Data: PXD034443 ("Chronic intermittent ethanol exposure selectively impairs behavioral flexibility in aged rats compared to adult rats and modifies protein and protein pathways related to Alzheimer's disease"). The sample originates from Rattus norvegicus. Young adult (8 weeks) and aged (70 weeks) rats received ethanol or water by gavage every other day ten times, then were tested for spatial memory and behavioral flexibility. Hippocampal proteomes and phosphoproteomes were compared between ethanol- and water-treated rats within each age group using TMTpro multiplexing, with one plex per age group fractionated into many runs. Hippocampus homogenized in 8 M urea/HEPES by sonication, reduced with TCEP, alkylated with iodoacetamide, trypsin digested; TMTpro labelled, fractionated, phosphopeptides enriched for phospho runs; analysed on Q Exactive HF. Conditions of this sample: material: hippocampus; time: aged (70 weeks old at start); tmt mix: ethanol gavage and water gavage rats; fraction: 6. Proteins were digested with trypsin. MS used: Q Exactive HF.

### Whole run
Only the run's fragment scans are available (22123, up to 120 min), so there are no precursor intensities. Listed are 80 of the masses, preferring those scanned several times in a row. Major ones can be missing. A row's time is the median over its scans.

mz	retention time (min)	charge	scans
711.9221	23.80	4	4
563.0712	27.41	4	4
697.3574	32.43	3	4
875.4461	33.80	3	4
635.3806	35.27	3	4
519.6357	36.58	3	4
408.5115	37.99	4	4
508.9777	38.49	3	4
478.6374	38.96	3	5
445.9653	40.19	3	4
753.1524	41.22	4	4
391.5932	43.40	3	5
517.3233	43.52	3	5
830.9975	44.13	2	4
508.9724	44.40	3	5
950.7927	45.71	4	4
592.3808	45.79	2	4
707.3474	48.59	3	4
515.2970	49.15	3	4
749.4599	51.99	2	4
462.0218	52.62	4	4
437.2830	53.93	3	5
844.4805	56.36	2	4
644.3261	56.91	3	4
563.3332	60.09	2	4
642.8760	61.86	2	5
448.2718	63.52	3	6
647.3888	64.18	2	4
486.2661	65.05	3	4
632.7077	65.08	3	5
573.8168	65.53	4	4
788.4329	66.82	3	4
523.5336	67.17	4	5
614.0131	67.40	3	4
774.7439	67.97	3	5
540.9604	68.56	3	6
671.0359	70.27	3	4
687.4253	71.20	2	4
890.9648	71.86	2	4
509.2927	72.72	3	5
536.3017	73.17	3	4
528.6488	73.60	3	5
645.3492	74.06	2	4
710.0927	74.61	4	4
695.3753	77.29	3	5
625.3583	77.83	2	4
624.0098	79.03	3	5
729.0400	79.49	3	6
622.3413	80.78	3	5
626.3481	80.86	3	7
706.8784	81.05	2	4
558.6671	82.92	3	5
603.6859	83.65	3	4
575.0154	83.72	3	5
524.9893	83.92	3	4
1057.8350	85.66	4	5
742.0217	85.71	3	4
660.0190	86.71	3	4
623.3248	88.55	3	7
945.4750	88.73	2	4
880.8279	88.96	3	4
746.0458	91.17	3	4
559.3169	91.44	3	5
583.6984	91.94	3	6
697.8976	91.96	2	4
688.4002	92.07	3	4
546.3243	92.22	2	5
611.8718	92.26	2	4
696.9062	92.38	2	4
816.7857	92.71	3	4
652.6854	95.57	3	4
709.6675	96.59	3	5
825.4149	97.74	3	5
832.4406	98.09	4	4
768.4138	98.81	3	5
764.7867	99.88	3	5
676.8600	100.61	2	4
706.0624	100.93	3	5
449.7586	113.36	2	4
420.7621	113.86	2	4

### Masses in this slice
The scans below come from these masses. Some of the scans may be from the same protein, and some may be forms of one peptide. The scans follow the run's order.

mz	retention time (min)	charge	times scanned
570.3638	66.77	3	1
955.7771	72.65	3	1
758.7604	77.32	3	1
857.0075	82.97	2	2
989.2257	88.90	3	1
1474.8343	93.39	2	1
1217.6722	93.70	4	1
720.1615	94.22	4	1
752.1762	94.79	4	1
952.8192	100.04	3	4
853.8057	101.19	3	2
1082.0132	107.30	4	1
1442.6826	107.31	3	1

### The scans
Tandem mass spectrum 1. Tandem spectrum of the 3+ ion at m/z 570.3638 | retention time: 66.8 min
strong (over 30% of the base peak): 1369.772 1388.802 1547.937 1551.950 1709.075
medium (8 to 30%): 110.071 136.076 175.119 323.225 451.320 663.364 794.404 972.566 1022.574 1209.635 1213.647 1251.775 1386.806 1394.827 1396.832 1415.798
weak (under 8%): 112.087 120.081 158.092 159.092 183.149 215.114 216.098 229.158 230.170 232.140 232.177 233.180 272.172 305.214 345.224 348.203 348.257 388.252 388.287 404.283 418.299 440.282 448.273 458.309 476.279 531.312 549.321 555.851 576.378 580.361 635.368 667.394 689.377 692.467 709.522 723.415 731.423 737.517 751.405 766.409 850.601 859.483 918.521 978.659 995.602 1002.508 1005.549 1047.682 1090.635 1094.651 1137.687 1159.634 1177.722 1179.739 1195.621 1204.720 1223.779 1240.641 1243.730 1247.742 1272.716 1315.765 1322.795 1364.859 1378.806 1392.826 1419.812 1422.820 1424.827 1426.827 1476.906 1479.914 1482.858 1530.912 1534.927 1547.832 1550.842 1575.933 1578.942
Identified fragments: 1709.075 prec, 1251.775 b5, 972.566 y8, 175.119 y1, 1364.859 b6, 305.214 cleaved tag, 859.483 y7, 978.659 b3, 731.423 y6, 737.517 b1, 850.601 b2, 1223.779 a5, 458.309 y4, 158.092 y1-NH3, 232.140 y2, 345.224 y3, 112.087 immonium R-NH3, 215.114 y2-NH3, 709.522 a1
First choice: (tmtpro)-K(tmtpro)LQC(cam)LLLGR
ID confidence: 90%
Source protein: RCG37902 (Lrrc8b, A6K5Q4)

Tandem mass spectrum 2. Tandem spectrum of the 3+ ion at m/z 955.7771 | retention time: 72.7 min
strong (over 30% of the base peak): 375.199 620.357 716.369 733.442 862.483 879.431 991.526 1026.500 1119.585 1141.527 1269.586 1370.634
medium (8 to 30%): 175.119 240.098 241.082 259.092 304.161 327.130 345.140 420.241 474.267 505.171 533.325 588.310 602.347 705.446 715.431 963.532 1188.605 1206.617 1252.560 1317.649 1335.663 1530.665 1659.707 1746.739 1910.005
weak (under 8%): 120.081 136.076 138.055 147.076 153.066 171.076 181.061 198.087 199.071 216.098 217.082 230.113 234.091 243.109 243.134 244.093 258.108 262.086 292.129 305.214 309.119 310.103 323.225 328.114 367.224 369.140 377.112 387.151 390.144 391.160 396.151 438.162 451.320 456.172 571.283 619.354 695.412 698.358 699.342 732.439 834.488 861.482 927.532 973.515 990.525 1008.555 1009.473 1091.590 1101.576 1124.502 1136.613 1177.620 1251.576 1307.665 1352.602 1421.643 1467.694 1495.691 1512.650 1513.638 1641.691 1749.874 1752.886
Identified fragments: 862.483 b5, 733.442 b4, 991.526 b6, 1141.527 y9, 879.431 y7, 1026.500 y8, 620.357 b3, 1119.585 b7, 375.199 y3, 716.369 y6, 1269.586 y10, 1370.634 y11, 1530.665 y12, 588.310 y5, 175.119 y1, 1206.617 b8, 1188.605 b8-H2O, 1335.663 b9, 715.431 b4-H2O, 602.347 b3-H2O, 533.325 b2, 1317.649 b9-H2O, 420.241 b1, 1252.560 y10-NH3, 304.161 y2, 474.267 y4, 1746.739 y14, 705.446 a4, 1659.707 y13, 963.532 a6, 259.092 internal-EE, 345.140 internal-EQS, 505.171 internal-QSEC(cam), 240.098 internal-EQ-H2O, 241.082 internal-EE-H2O, 327.130 internal-EQS-H2O, 699.342 y6-NH3, 136.076 immonium Y, 198.087 internal-QS-H2O, 1495.691 b10, 834.488 a5, 369.140 internal-EEQ-H2O, 258.108 internal-EQ, 1513.638 y12-NH3, 199.071 internal-SE-H2O, 1251.576 y10-H2O, 1091.590 a7, 1124.502 y9-NH3, 387.151 internal-EEQ, 217.082 internal-SE, 120.081 immonium F, 1641.691 y13-H2O, 230.113 internal-TQ, 262.086 internal-C(cam)T, 571.283 y5-NH3, 292.129 internal-YQ, 1101.576 b7-H2O, 1307.665 a9, 243.134 internal-IE, 244.093 internal-QD, 234.091 internal-C(cam)T-CO, 390.144 internal-C(cam)TQ, 305.214 cleaved tag, 1009.473 y8-NH3, 377.112 internal-SEC(cam), 391.160 internal-QDF, 973.515 b6-H2O, 1512.650 y12-H2O, 243.109 internal-QN, 698.358 y6-H2O, 1467.694 a10, 216.098 internal-QS
First choice: (tmtpro)-DLSIEEQSEC(cam)TQDFYQNVAER
ID confidence: 99%
Source protein: RAB guanine nucleotide exchange factor 1 (Rabgef1, A0A8I6ABA8)

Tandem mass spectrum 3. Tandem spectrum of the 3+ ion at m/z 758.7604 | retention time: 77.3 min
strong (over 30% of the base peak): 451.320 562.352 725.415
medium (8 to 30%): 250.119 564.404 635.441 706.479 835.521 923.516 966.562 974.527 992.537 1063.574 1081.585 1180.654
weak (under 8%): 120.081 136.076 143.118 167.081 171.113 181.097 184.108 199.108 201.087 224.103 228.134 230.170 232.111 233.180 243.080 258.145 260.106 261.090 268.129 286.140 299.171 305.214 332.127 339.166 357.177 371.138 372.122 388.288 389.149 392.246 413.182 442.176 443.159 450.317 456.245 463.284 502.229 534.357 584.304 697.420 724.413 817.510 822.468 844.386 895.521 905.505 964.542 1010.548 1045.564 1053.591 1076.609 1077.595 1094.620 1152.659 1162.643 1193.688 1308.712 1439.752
Identified fragments: 725.415 b4, 451.320 y1, 562.352 b3, 564.404 y2, 1063.574 b8-H2O, 635.441 y3, 1081.585 b8, 1180.654 b9, 706.479 y4, 992.537 b7-H2O, 923.516 b6, 835.521 y5, 966.562 y6, 1010.548 b7, 268.129 internal-PTS-H2O, 136.076 immonium Y, 1439.752 b11, 822.468 b5, 463.284 b2, 1094.620 y7, 697.420 a4, 1308.712 b10, 905.505 b6-H2O, 389.149 internal-QME, 584.304 internal-PTSAVQ, 228.134 internal-VQ, 305.214 cleaved tag, 199.108 internal-PT, 171.113 internal-AV, 261.090 internal-ME, 357.177 internal-PTSA, 1077.595 y7-NH3, 332.127 internal-MEA, 260.106 internal-QM, 456.245 internal-PTSAV, 534.357 a3, 817.510 y5-H2O, 181.097 internal-PT-H2O, 895.521 a6, 1076.609 y7-H2O, 392.246 b1, 371.138 internal-QME-H2O, 243.080 internal-ME-H2O, 1053.591 a8, 1152.659 a9, 1162.643 b9-H2O, 258.145 internal-SAV, 143.118 internal-AV-CO, 232.111 internal-QM-CO, 201.087 internal-EA, 1193.688 y8, 286.140 internal-PTS, 299.171 internal-AVQ
First choice: (tmtpro)-SAVYPTSAVQMEAALK(tmtpro)
ID confidence: 99%
Source protein: Mitochondrial peptide methionine sulfoxide reductase (Msra, Q923M1)

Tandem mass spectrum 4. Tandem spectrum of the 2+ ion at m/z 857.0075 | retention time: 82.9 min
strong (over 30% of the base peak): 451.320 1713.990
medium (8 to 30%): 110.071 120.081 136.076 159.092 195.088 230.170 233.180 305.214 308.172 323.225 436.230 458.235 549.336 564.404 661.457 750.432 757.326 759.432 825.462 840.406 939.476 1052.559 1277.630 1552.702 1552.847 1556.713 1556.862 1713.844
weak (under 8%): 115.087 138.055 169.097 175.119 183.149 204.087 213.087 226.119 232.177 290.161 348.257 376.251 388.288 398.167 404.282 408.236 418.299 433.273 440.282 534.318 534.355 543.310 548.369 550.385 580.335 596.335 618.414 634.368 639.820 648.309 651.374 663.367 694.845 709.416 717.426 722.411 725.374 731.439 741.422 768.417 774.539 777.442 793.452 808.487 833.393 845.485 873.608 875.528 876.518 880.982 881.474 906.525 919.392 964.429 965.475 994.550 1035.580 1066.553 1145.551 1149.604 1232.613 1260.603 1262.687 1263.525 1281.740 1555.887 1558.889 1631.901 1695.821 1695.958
Identified fragments: 451.320 y1, 661.457 y3, 1052.559 b7, 120.081 immonium F, 939.476 b6, 840.406 b5, 305.214 cleaved tag, 564.404 y2, 596.335 b3, 1149.604 b8, 774.539 y4, 1262.687 b9, 725.374 b4, 873.608 y5
First choice: (tmtpro)-GSFEDVLPLK(tmtpro)
ID confidence: 99%
Source protein: Ras-related and estrogen-regulated growth inhibitor (Rerg, A6IMK1)
Likely co-fragmented peptide: (tmtpro)-QFAAALEDLK(tmtpro), 2+, precursor 857.51. Ions: 651.374 b3, 722.411 b4, 793.452 b5, 1035.580 b7, 1281.740 y9

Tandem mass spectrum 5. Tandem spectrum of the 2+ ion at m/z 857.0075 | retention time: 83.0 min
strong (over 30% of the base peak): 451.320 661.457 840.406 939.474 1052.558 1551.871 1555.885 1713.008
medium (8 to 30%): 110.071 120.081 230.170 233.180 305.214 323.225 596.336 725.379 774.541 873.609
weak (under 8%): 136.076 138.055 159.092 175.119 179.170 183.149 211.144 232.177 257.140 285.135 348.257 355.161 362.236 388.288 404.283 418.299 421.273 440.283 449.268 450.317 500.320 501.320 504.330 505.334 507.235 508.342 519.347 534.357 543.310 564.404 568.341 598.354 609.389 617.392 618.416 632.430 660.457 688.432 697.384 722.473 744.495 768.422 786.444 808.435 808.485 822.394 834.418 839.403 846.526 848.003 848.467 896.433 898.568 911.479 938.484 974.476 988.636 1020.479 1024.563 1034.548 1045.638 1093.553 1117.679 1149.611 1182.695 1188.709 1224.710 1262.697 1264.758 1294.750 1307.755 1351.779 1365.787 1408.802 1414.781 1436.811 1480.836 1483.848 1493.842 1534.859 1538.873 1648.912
The same precursor as scan 4 and at about the same time. The peaks in common include that scan's b7, b8, b9, y1, y2, y3, y4 and y5.
Identified fragments: 661.457 y3, 1713.008 prec, 1052.558 b7, 840.406 b5, 939.474 b6, 451.320 y1, 774.541 y4, 305.214 cleaved tag, 120.081 immonium F, 725.379 b4, 873.609 y5, 596.336 b3, 1262.697 b9, 1024.563 a7, 911.479 a6, 362.236 b1, 988.636 y6, 449.268 b2, 564.404 y2, 848.003 prec-H2O++, 1149.611 b8, 183.149 internal-LP-CO, 568.341 a3, 1034.548 b7-H2O, 1117.679 y7, 697.384 a4, 211.144 internal-LP, 822.394 b5-H2O, 421.273 a2, 1351.779 y9, 1264.758 y8
First choice: (tmtpro)-GSFEDVLPLK(tmtpro)
ID confidence: 99%
Source protein: Ras-related and estrogen-regulated growth inhibitor (Rerg, A6IMK1)

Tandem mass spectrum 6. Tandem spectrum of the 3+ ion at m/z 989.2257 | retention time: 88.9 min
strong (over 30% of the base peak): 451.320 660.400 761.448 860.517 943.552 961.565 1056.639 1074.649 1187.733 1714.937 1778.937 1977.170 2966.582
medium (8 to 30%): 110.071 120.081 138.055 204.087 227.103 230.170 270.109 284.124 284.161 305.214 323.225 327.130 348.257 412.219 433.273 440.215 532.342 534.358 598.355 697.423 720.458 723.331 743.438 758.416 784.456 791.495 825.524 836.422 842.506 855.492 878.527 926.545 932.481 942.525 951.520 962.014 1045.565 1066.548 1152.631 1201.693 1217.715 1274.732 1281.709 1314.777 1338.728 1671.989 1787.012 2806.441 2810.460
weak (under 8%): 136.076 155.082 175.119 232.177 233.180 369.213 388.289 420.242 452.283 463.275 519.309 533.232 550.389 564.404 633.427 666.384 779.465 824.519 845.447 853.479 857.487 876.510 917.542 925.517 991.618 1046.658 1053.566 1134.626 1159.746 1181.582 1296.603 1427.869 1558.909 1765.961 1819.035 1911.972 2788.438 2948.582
Identified fragments: 943.552 b6-H2O, 1187.733 b8, 961.565 b6, 1074.649 b7, 761.448 b4, 1056.639 b7-H2O, 660.400 b3, 860.517 b5, 451.320 y1, 598.355 y2, 743.438 b4-H2O, 784.456 y4, 1338.728 y10, 842.506 b5-H2O, 878.527 y6-CH4SO, 532.342 b2, 1281.709 y9, 942.525 y6, 534.358 y2-CH4SO, 327.130 internal-PGDG, 433.273 b1, 1274.732 y10-CH4SO, 720.458 y4-CH4SO, 855.492 y5, 284.124 internal-GPE, 697.423 y3, 791.495 y5-CH4SO, 440.215 internal-PGDGI, 227.103 internal-PE, 305.214 cleaved tag, 1217.715 y9-CH4SO, 270.109 internal-PGD, 155.082 internal-PG, 1046.658 a7, 633.427 y3-CH4SO, 991.618 y7-CH4SO
First choice: (tmtpro)-QVQTVTLIPGDGIGPEISASVM(ox)K(tmtpro) with an M+1 precursor
ID confidence: 99%
Source protein: a variant or close relative of Isocitrate dehydrogenase [NAD] subunit alpha, mitochondrial (Idh3a, Q99NA5)

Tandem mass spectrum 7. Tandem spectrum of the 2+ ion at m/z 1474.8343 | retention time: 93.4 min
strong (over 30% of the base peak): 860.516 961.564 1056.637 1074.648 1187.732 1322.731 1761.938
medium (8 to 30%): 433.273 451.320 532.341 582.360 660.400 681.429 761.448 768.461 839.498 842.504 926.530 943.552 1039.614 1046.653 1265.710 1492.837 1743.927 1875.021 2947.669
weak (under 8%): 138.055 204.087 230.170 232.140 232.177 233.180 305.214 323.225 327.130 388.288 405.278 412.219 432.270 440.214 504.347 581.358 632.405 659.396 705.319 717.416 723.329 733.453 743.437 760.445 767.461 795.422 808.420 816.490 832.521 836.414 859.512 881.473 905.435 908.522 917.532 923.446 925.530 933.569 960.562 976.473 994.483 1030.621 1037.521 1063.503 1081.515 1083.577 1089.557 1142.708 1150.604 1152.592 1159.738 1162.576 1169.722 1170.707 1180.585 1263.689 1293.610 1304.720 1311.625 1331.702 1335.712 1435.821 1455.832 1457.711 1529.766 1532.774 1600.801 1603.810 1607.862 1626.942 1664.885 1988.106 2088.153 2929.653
Identified fragments: 1187.732 b8, 1761.938 y15, 1074.648 b7, 961.564 b6, 1056.637 b7-H2O, 860.516 b5, 1322.731 y10, 761.448 b4, 1492.837 y12, 926.530 y6, 660.400 b3, 433.273 b1, 532.341 b2, 582.360 y2, 768.461 y4, 451.320 y1, 943.552 b6-H2O, 1265.710 y9, 839.498 y5, 842.504 b5-H2O, 1039.614 y7, 1743.927 y15-H2O, 681.429 y3, 1046.653 a7, 1875.021 y16, 1159.738 a8, 832.521 a5, 1664.885 y14, 743.437 b4-H2O, 1170.707 b8-NH3, 305.214 cleaved tag, 1607.862 y13, 881.473 y15++, 504.347 a2, 405.278 a1, 733.453 a4, 1435.821 y11, 1169.722 b8-H2O, 632.405 a3, 1304.720 y10-H2O, 1626.942 b13, 440.214 internal-PGDGI, 933.569 a6, 1988.106 y17, 327.130 internal-PGDG, 908.522 y6-H2O
First choice: (tmtpro)-QVQTVTLIPGDGIGPEISASVMK(tmtpro)
ID confidence: 99%
Source protein: a variant or close relative of Isocitrate dehydrogenase [NAD] subunit alpha, mitochondrial (Idh3a, Q99NA5)

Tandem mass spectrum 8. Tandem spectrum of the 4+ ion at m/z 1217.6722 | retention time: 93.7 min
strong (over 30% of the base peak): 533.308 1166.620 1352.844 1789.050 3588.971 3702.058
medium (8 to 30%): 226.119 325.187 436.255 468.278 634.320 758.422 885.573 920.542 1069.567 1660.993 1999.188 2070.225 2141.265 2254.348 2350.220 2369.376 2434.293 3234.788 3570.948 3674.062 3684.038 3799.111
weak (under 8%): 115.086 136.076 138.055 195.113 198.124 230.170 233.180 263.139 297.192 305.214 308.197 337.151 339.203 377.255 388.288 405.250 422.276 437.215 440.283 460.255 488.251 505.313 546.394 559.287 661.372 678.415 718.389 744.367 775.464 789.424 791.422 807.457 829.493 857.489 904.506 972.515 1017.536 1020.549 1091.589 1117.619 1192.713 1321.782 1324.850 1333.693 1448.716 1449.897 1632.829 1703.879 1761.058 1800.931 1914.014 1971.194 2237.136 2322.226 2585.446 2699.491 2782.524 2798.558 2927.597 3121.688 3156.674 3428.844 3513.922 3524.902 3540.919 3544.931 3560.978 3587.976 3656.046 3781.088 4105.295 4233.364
Identified fragments: 3702.058 b25, 1352.844 b6, 1166.620 y11, 3588.971 b24, 1789.050 b10, 533.308 internal-PPPLQ, 468.278 b1, 3684.038 b25-H2O, 226.119 internal-QP, 325.187 internal-PQV, 634.320 y6, 2141.265 b14, 3674.062 a25, 2070.225 b13, 1999.188 b12, 436.255 internal-PPLQ, 1660.993 b9, 3799.111 b26, 885.573 internal-PLEIK(tmtpro), 2254.348 b15, 1069.567 y10, 2369.376 b16, 3570.948 b24-H2O, 920.542 b5, 405.250 internal-LPPP, 807.457 b4, 305.214 cleaved tag, 3156.674 b23, 2798.558 b20, 488.251 internal-PQVY, 3560.978 a24, 559.287 internal-PQVYA, 1324.850 a6, 2585.446 b18, 440.283 a1, 2699.491 b19, 1449.897 b7, 1761.058 a10, 775.464 internal-NDK(tmtpro)L, 678.415 b3, 546.394 internal-IK(tmtpro), 339.203 internal-QPL, 198.124 internal-QP-CO, 2927.597 b21, 791.422 internal-ENDK(tmtpro), 437.215 internal-PPNQ, 3781.088 b26-H2O, 972.515 y9, 308.197 internal-LPP, 1971.194 a12, 195.113 internal-PP, 263.139 internal-VY, 136.076 immonium Y
First choice: (tmtpro)-YPLEIK(tmtpro)PPNQPLAAIDSENVENDK(tmtpro)LPPPLQPQVYAG
ID confidence: 99%
Source protein: RAB guanine nucleotide exchange factor 1 (Rabgef1, A0A8I6ABA8)

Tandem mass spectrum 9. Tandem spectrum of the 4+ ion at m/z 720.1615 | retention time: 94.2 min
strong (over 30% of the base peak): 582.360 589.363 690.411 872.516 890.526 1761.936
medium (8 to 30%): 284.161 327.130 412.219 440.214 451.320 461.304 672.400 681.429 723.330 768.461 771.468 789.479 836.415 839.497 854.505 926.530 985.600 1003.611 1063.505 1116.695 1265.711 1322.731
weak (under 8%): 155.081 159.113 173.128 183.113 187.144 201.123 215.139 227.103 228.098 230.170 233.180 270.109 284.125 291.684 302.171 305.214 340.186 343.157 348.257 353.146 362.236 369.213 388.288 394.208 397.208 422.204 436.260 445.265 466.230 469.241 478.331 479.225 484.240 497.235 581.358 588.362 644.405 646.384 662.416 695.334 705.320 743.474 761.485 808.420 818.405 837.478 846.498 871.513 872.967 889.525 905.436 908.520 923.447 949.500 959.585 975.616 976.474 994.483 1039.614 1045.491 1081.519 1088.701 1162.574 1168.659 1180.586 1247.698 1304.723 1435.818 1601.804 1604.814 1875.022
Identified fragments: 872.516 b6-H2O, 582.360 y2, 890.526 b6, 690.411 b4, 1761.936 y15, 589.363 b3, 451.320 y1, 985.600 b7-H2O, 926.530 y6, 1003.611 b7, 789.479 b5, 672.400 b4-H2O, 768.461 y4, 1322.731 y10, 771.468 b5-H2O, 1116.695 b8, 327.130 internal-PGDG, 284.161 internal-TVT-H2O, 1265.711 y9, 681.429 y3, 839.497 y5, 440.214 internal-PGDGI, 461.304 b2, 270.109 internal-PGD, 1039.614 y7, 284.125 internal-GPE, 183.113 internal-TV-H2O, 761.485 a5, 227.103 internal-PE, 497.235 internal-PGDGIG, 662.416 a4, 305.214 cleaved tag, 975.616 a7, 155.081 internal-PG, 362.236 b1, 215.139 internal-TL, 173.128 internal-TV-CO, 397.208 internal-IGPE, 201.123 internal-TV, 872.967 y15-NH3++, 908.520 y6-H2O, 340.186 internal-PEI, 1875.022 y16, 187.144 internal-TL-CO, 1168.659 y8, 302.171 internal-TVT, 291.684 y2++, 1304.723 y10-H2O, 1247.698 y9-H2O, 1088.701 a8, 1435.818 y11
First choice: (tmtpro)-GVQTVTLIPGDGIGPEISASVMK(tmtpro)
ID confidence: 99%
Source protein: Isocitrate dehydrogenase [NAD] subunit alpha, mitochondrial (Idh3a, Q99NA5)

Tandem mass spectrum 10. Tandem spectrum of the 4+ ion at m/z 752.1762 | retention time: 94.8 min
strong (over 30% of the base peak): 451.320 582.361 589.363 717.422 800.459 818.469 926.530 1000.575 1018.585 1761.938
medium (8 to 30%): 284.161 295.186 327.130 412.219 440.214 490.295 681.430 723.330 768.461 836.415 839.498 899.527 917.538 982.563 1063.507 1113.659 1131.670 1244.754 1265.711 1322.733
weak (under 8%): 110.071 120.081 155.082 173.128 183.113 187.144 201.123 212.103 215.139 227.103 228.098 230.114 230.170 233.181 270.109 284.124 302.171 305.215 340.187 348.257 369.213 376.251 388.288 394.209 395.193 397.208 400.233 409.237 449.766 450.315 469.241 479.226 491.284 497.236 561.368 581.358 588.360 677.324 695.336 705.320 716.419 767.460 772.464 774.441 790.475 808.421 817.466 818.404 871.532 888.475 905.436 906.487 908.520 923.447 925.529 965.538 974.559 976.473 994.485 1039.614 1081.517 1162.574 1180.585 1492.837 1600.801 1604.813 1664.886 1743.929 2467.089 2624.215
Compared with scan 9, this peptide measures about 128.06 Da heavier. Shared peaks include scan 9's y3, y4, y5, y6, y7, y9, y10 and y15. Moved by the same mass: that scan's b1 to 490.295 (b3 here), b2 to 589.363 (b4 here), b3 to 717.422 (b5 here), b4 to 818.469 (b6 here), b5 to 917.538 (b7 here).
Identified fragments: 1000.575 b8-H2O, 582.361 y2, 717.422 b5, 818.469 b6, 1018.585 b8, 1761.938 y15, 800.459 b6-H2O, 451.320 y1, 589.363 b4, 926.530 y6, 899.527 b7-H2O, 768.461 y4, 1113.659 b9-H2O, 284.161 internal-TVT-H2O, 917.538 b7, 1322.733 y10, 681.430 y3, 839.498 y5, 440.214 internal-PGDGI, 1131.670 b9, 1265.711 y9, 1244.754 b10, 490.295 b3, 327.130 internal-PGDG, 1039.614 y7, 1743.929 y15-H2O, 284.124 internal-GPE, 212.103 internal-QT-H2O, 561.368 a4, 497.236 internal-PGDGIG, 183.113 internal-TV-H2O, 173.128 internal-TV-CO, 790.475 a6, 305.215 cleaved tag, 155.082 internal-PG, 348.257 a1, 227.103 internal-PE, 270.109 internal-PGD, 201.123 internal-TV, 397.208 internal-IGPE, 215.139 internal-TL, 1492.837 y12, 376.251 b1, 340.187 internal-PEI, 908.520 y6-H2O, 1664.886 y14, 302.171 internal-TVT, 187.144 internal-TL-CO, 230.114 internal-QT
First choice: (tmtpro)-AGGVQTVTLIPGDGIGPEISASVMK(tmtpro)
ID confidence: 99%
Source protein: Isocitrate dehydrogenase [NAD] subunit alpha, mitochondrial (Idh3a, Q99NA5)

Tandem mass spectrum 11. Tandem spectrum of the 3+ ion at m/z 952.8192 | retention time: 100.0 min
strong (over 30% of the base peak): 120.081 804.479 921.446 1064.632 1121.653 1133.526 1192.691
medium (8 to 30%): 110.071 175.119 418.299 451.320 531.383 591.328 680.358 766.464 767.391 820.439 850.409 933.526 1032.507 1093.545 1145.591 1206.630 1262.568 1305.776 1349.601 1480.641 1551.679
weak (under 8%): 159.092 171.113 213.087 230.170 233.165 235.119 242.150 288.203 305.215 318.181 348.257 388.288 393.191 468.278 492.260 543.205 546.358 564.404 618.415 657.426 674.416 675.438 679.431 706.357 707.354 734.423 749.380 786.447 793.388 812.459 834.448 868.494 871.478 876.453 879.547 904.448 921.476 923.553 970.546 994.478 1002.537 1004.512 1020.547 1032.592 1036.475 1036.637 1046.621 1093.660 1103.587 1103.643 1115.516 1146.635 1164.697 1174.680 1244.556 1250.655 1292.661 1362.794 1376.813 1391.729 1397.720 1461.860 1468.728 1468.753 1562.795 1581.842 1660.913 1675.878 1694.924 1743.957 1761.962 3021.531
Identified fragments: 1133.526 y11, 1121.653 b8, 804.479 b5, 1192.691 b9, 1064.632 b7, 120.081 immonium F, 921.446 y9, 1349.601 y13, 591.328 y5, 1480.641 y14, 531.383 b2, 1262.568 y12, 850.409 y8, 1305.776 b10, 1551.679 y15, 175.119 y1, 418.299 b1, 393.191 y3, 1036.475 y10, 1093.660 a8, 675.438 b4, 1376.813 b11, 618.415 b3, 242.150 internal-IGA, 1046.621 b7-H2O, 492.260 y4, 543.205 internal-PN(deam)AGSD, 1164.697 a9, 305.215 cleaved tag, 213.087 internal-PN(deam), 318.181 internal-FIG, 793.388 y7, 1244.556 y12-H2O, 1103.643 b8-H2O, 1174.680 b9-H2O, 1115.516 y11-H2O, 1036.637 a7, 171.113 internal-IG, 706.357 y6, 657.426 b4-H2O
First choice: (tmtpro)-LISGEFIGALAMSEPN(deam)AGSDVVSMR
ID confidence: 99%
Source protein: Isovaleryl-CoA dehydrogenase, mitochondrial (Ivd, P12007)

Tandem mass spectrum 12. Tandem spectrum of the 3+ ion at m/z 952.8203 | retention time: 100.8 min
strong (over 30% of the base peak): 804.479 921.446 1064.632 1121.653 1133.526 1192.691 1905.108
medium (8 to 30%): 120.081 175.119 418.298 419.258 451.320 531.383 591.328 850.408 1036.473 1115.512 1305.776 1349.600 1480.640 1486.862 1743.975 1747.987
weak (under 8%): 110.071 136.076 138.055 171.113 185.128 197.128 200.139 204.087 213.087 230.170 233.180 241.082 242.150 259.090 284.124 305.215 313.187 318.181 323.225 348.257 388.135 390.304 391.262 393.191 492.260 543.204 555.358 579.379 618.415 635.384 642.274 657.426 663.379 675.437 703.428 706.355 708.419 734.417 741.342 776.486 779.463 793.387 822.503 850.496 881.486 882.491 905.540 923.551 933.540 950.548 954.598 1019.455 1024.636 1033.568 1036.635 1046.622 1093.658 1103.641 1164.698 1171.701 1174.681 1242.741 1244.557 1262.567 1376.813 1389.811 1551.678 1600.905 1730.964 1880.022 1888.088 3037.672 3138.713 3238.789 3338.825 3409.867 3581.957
The same precursor as scan 11. Shared peaks include scan 11's y8, y9, y10, y11, y12, y13, y14 and y15.
Identified fragments: 1133.526 y11, 1121.653 b8, 804.479 b5, 1192.691 b9, 921.446 y9, 1064.632 b7, 120.081 immonium F, 1036.473 y10, 1349.600 y13, 1115.512 y11-H2O, 591.328 y5, 850.408 y8, 531.383 b2, 1305.776 b10, 1480.640 y14, 418.298 b1, 175.119 y1, 1376.813 b11, 933.540 b6-H2O, 1551.678 y15, 393.191 y3, 675.437 b4, 1093.658 a8, 618.415 b3, 242.150 internal-IGA, 305.215 cleaved tag, 1262.567 y12, 1046.622 b7-H2O, 1164.698 a9, 318.181 internal-FIG, 543.204 internal-PN(deam)AGSD, 492.260 y4, 776.486 a5, 1019.455 y10-NH3, 1036.635 a7, 213.087 internal-PN(deam), 1174.681 b9-H2O, 171.113 internal-IG, 185.128 internal-AL, 706.355 y6, 793.387 y7, 313.187 internal-GALA, 1103.641 b8-H2O, 1244.557 y12-H2O, 284.124 internal-PN(deam)A, 390.304 a1, 657.426 b4-H2O
First choice: (tmtpro)-LISGEFIGALAMSEPN(deam)AGSDVVSMR
ID confidence: 99%
Source protein: Isovaleryl-CoA dehydrogenase, mitochondrial (Ivd, P12007)

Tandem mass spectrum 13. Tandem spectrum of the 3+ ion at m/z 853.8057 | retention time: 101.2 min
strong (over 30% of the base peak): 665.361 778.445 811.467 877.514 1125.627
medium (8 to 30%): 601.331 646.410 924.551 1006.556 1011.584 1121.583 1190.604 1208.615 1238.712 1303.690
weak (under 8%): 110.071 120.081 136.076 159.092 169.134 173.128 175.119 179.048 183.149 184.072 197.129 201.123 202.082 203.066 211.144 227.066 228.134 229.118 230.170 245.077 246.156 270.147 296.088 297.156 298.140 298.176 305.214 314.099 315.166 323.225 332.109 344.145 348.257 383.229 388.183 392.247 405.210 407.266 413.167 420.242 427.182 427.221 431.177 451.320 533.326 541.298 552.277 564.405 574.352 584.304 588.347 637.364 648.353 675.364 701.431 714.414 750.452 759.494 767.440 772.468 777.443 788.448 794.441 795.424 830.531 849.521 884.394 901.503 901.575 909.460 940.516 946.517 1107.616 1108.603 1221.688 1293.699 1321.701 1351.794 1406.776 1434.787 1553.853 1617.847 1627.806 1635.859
Identified fragments: 811.467 y7, 778.445 b4, 877.514 b5, 665.361 b3, 1125.627 y10, 1190.604 b8-H2O, 1208.615 b8, 601.331 y5, 1006.556 b6, 1238.712 y11, 1011.584 y9, 924.551 y8, 1121.583 b7, 1303.690 b9-H2O, 175.119 y1, 1108.603 y10-NH3, 552.277 b2, 314.099 internal-EDS-H2O, 344.145 internal-VED, 1321.701 b9, 750.452 a4, 1221.688 y11-NH3, 584.304 y5-NH3, 229.118 internal-VE, 405.210 y3, 637.364 a3, 297.156 internal-LNS-H2O, 211.144 internal-LP, 183.149 internal-LP-CO, 1635.859 b12, 1434.787 b10, 315.166 internal-LNS, 202.082 internal-NS, 332.109 internal-EDS, 201.123 internal-SL, 1293.699 a9, 1617.847 b12-H2O, 714.414 y6, 794.441 y7-NH3, 392.247 b1, 431.177 internal-VEDS, 298.176 internal-SLP, 228.134 internal-LN, 1351.794 y12, 169.134 internal-PV-CO, 227.066 internal-ED-H2O, 388.183 y3-NH3, 427.221 internal-PVTE, 173.128 internal-SL-CO, 203.066 internal-DS, 197.129 internal-PV, 305.214 cleaved tag, 407.266 internal-PLPV, 245.077 internal-ED, 1107.616 y10-H2O, 849.521 a5, 1553.853 y14, 184.072 internal-NS-H2O
First choice: (tmtpro)-SC(cam)LIVEDSLLNSLPLPVTER
ID confidence: 99%
Source protein: RCG37902 (Lrrc8b, A6K5Q4)

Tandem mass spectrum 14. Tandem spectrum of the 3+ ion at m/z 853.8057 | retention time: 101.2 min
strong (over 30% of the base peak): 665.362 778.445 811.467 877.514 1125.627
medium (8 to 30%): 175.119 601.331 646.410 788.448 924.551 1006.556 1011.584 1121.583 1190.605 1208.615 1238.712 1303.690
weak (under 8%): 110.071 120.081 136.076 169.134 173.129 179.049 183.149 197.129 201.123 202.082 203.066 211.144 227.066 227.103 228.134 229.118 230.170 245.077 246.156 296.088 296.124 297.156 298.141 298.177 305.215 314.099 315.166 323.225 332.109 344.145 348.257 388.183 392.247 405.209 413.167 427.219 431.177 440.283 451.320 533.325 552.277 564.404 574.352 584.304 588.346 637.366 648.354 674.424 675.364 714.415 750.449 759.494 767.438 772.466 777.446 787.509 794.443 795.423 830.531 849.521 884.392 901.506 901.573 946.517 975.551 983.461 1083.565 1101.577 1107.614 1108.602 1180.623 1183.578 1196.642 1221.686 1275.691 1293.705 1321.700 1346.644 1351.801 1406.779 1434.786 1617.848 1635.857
Same precursor as scan 13 and at about the same time. Recurring here: that scan's y5, y6, y7, y8, y9, y10, y11 and y12.
Identified fragments: 811.467 y7, 778.445 b4, 877.514 b5, 665.362 b3, 1125.627 y10, 1190.605 b8-H2O, 1208.615 b8, 601.331 y5, 1238.712 y11, 1006.556 b6, 1011.584 y9, 924.551 y8, 1121.583 b7, 175.119 y1, 1303.690 b9-H2O, 1108.602 y10-NH3, 552.277 b2, 314.099 internal-EDS-H2O, 1321.700 b9, 344.145 internal-VED, 750.449 a4, 1221.686 y11-NH3, 584.304 y5-NH3, 229.118 internal-VE, 405.209 y3, 297.156 internal-LNS-H2O, 637.366 a3, 183.149 internal-LP-CO, 201.123 internal-SL, 211.144 internal-LP, 202.082 internal-NS, 315.166 internal-LNS, 1434.786 b10, 1635.857 b12, 794.443 y7-NH3, 1617.848 b12-H2O, 332.109 internal-EDS, 714.415 y6, 305.215 cleaved tag, 1180.623 a8, 169.134 internal-PV-CO, 388.183 y3-NH3, 1351.801 y12, 1107.614 y10-H2O, 197.129 internal-PV, 298.177 internal-SLP, 1293.705 a9, 392.247 b1, 173.129 internal-SL-CO, 203.066 internal-DS, 227.066 internal-ED-H2O, 228.134 internal-LN, 431.177 internal-VEDS, 245.077 internal-ED, 427.219 internal-PVTE, 849.521 a5
First choice: (tmtpro)-SC(cam)LIVEDSLLNSLPLPVTER
ID confidence: 99%
Source protein: RCG37902 (Lrrc8b, A6K5Q4)

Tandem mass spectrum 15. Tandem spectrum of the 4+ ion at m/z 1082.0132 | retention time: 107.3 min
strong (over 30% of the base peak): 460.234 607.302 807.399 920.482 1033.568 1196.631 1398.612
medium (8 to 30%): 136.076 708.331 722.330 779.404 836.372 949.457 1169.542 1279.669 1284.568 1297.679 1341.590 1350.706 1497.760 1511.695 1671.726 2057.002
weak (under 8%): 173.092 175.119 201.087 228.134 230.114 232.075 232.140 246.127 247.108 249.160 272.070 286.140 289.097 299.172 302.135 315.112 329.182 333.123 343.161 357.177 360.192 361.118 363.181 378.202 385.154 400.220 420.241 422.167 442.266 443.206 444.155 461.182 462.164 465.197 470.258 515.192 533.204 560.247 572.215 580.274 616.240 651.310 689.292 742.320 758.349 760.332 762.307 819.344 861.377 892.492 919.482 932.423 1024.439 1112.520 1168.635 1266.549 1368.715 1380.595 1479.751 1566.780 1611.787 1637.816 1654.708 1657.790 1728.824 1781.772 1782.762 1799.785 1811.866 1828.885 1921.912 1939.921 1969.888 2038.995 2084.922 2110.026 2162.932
Identified fragments: 920.482 b6, 807.399 b5, 1033.568 b7, 1398.612 y13, 460.234 y4, 1196.631 b8, 607.302 y5, 836.372 y7, 1169.542 y10, 708.331 b4, 1350.706 b10-H2O, 1297.679 b9, 949.457 y8, 1497.760 b11, 1341.590 y12, 2057.002 b16, 1279.669 b9-H2O, 136.076 immonium Y, 1511.695 y14, 1671.726 y15, 779.404 a5, 1284.568 y11, 722.330 y6, 1368.715 b10, 232.140 y2, 1112.520 y9, 1799.785 y16, 651.310 b3, 360.192 internal-LYT-H2O, 1782.762 y16-NH3, 1380.595 y13-H2O, 2038.995 b16-H2O, 1939.921 b15-H2O, 1479.751 b11-H2O, 1657.790 b12, 443.206 y4-NH3, 1811.866 b14-H2O, 315.112 internal-C(cam)AT-H2O, 175.119 y1, 420.241 b1, 286.140 internal-LDG, 230.114 internal-TQ, 1728.824 b13, 302.135 internal-TAE, 173.092 internal-TA, 289.097 internal-QC(cam), 1969.888 y18, 361.118 internal-AEC(cam), 461.182 internal-C(cam)ATQ, 333.123 internal-C(cam)AT, 357.177 internal-ALDG, 2110.026 b17-H2O, 580.274 b2, 232.075 internal-C(cam)A, 329.182 internal-TQV, 400.220 internal-ATQV, 465.197 internal-YTAE, 299.172 internal-QVA, 1781.772 y16-H2O, 1168.635 a8, 343.161 internal-IND, 892.492 a6, 363.181 y3, 1654.708 y15-NH3, 378.202 internal-LYT, 2084.922 y19, 819.344 y7-NH3, 932.423 y8-NH3, 462.164 internal-TAEC(cam), 228.134 internal-QV, 201.087 internal-AE, 1266.549 y11-H2O
First choice: (tmtpro)-DC(cam)AGVILYTAEC(cam)ATQVALDGIQC(cam)LGGN(deam)GYINDFPMGR
ID confidence: 99%
Source protein: Isovaleryl-CoA dehydrogenase, mitochondrial (Ivd, P12007)

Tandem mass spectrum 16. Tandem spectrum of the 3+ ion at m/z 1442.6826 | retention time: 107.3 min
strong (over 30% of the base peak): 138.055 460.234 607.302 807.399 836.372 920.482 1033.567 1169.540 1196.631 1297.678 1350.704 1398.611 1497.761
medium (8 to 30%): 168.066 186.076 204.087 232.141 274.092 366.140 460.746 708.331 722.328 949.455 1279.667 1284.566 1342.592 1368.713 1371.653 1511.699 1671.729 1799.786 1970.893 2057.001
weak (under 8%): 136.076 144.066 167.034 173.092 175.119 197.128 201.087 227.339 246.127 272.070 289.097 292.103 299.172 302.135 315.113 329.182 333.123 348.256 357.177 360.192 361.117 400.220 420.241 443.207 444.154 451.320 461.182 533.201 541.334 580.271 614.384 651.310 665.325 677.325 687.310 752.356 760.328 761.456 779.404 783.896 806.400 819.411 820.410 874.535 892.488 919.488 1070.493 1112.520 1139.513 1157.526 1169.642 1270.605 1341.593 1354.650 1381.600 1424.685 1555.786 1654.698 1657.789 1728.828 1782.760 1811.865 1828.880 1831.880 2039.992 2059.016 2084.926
Identified fragments: 1033.567 b7, 920.482 b6, 460.234 y4, 807.399 b5, 607.302 y5, 1196.631 b8, 1169.540 y10, 1398.611 y13, 836.372 y7, 1297.678 b9, 1350.704 b10-H2O, 1497.761 b11, 1279.667 b9-H2O, 1671.729 y15, 1368.713 b10, 2057.001 b16, 1511.699 y14, 1799.786 y16, 949.455 y8, 232.141 y2, 708.331 b4, 1342.592 y12 iso1, 722.328 y6, 1284.566 y11, 651.310 b3, 1657.789 b12, 779.404 a5, 1782.760 y16-NH3, 1112.520 y9, 1728.828 b13, 420.241 b1, 175.119 y1, 1341.593 y12, 1811.865 b14-H2O, 136.076 immonium Y, 315.113 internal-C(cam)AT-H2O, 173.092 internal-TA, 333.123 internal-C(cam)AT, 443.207 y4-NH3, 2084.926 y19, 461.182 internal-C(cam)ATQ, 361.117 internal-AEC(cam), 289.097 internal-QC(cam), 357.177 internal-ALDG, 400.220 internal-ATQV, 302.135 internal-TAE, 892.488 a6, 299.172 internal-QVA, 580.271 b2, 329.182 internal-TQV, 1654.698 y15-NH3, 201.087 internal-AE
First choice: (tmtpro)-DC(cam)AGVILYTAEC(cam)ATQVALDGIQC(cam)LGGN(deam)GYINDFPMGR with an M+1 precursor
ID confidence: 90%
Source protein: Isovaleryl-CoA dehydrogenase, mitochondrial (Ivd, P12007)

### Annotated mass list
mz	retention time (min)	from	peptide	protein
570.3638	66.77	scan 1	(tmtpro)-K(tmtpro)LQC(cam)LLLGR	Lrrc8b
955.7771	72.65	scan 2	(tmtpro)-DLSIEEQSEC(cam)TQDFYQNVAER	Rabgef1
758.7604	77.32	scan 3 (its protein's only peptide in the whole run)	(tmtpro)-SAVYPTSAVQMEAALK(tmtpro)	Msra (rests on one peptide)
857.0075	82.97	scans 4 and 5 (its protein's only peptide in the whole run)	(tmtpro)-GSFEDVLPLK(tmtpro)	Rerg (rests on one peptide)
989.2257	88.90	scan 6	(tmtpro)-QVQTVTLIPGDGIGPEISASVM(ox)K(tmtpro) with an M+1 precursor	a variant or close relative of Idh3a
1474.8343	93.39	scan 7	(tmtpro)-QVQTVTLIPGDGIGPEISASVMK(tmtpro)	a variant or close relative of Idh3a
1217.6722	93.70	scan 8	(tmtpro)-YPLEIK(tmtpro)PPNQPLAAIDSENVENDK(tmtpro)LPPPLQPQVYAG	Rabgef1
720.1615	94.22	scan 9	(tmtpro)-GVQTVTLIPGDGIGPEISASVMK(tmtpro)	Idh3a
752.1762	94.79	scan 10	(tmtpro)-AGGVQTVTLIPGDGIGPEISASVMK(tmtpro)	Idh3a
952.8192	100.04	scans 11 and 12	(tmtpro)-LISGEFIGALAMSEPN(deam)AGSDVVSMR	Ivd
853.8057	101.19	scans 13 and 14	(tmtpro)-SC(cam)LIVEDSLLNSLPLPVTER	Lrrc8b
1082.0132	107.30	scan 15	(tmtpro)-DC(cam)AGVILYTAEC(cam)ATQVALDGIQC(cam)LGGN(deam)GYINDFPMGR	Ivd
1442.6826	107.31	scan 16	(tmtpro)-DC(cam)AGVILYTAEC(cam)ATQVALDGIQC(cam)LGGN(deam)GYINDFPMGR with an M+1 precursor	Ivd

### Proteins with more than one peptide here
- Scans 1, 13 and 14: 2 peptides of RCG37902 (Lrrc8b, A6K5Q4). These scans cover residues 726-734 and 776-795 of its 803 residues.
- Scans 2 and 8: 2 peptides of RAB guanine nucleotide exchange factor 1 (Rabgef1, A0A8I6ABA8). These scans cover residues 196-216 and 480-515 of its 515 residues.
- Scans 6, 7, 9 and 10: 3 peptides of Isocitrate dehydrogenase [NAD] subunit alpha, mitochondrial (Idh3a, Q99NA5) or of its close relatives.
- Scans 11, 12, 15 and 16: 2 peptides of Isovaleryl-CoA dehydrogenase, mitochondrial (Ivd, P12007). These scans cover residues 154-178 and 357-393 of its 424 residues.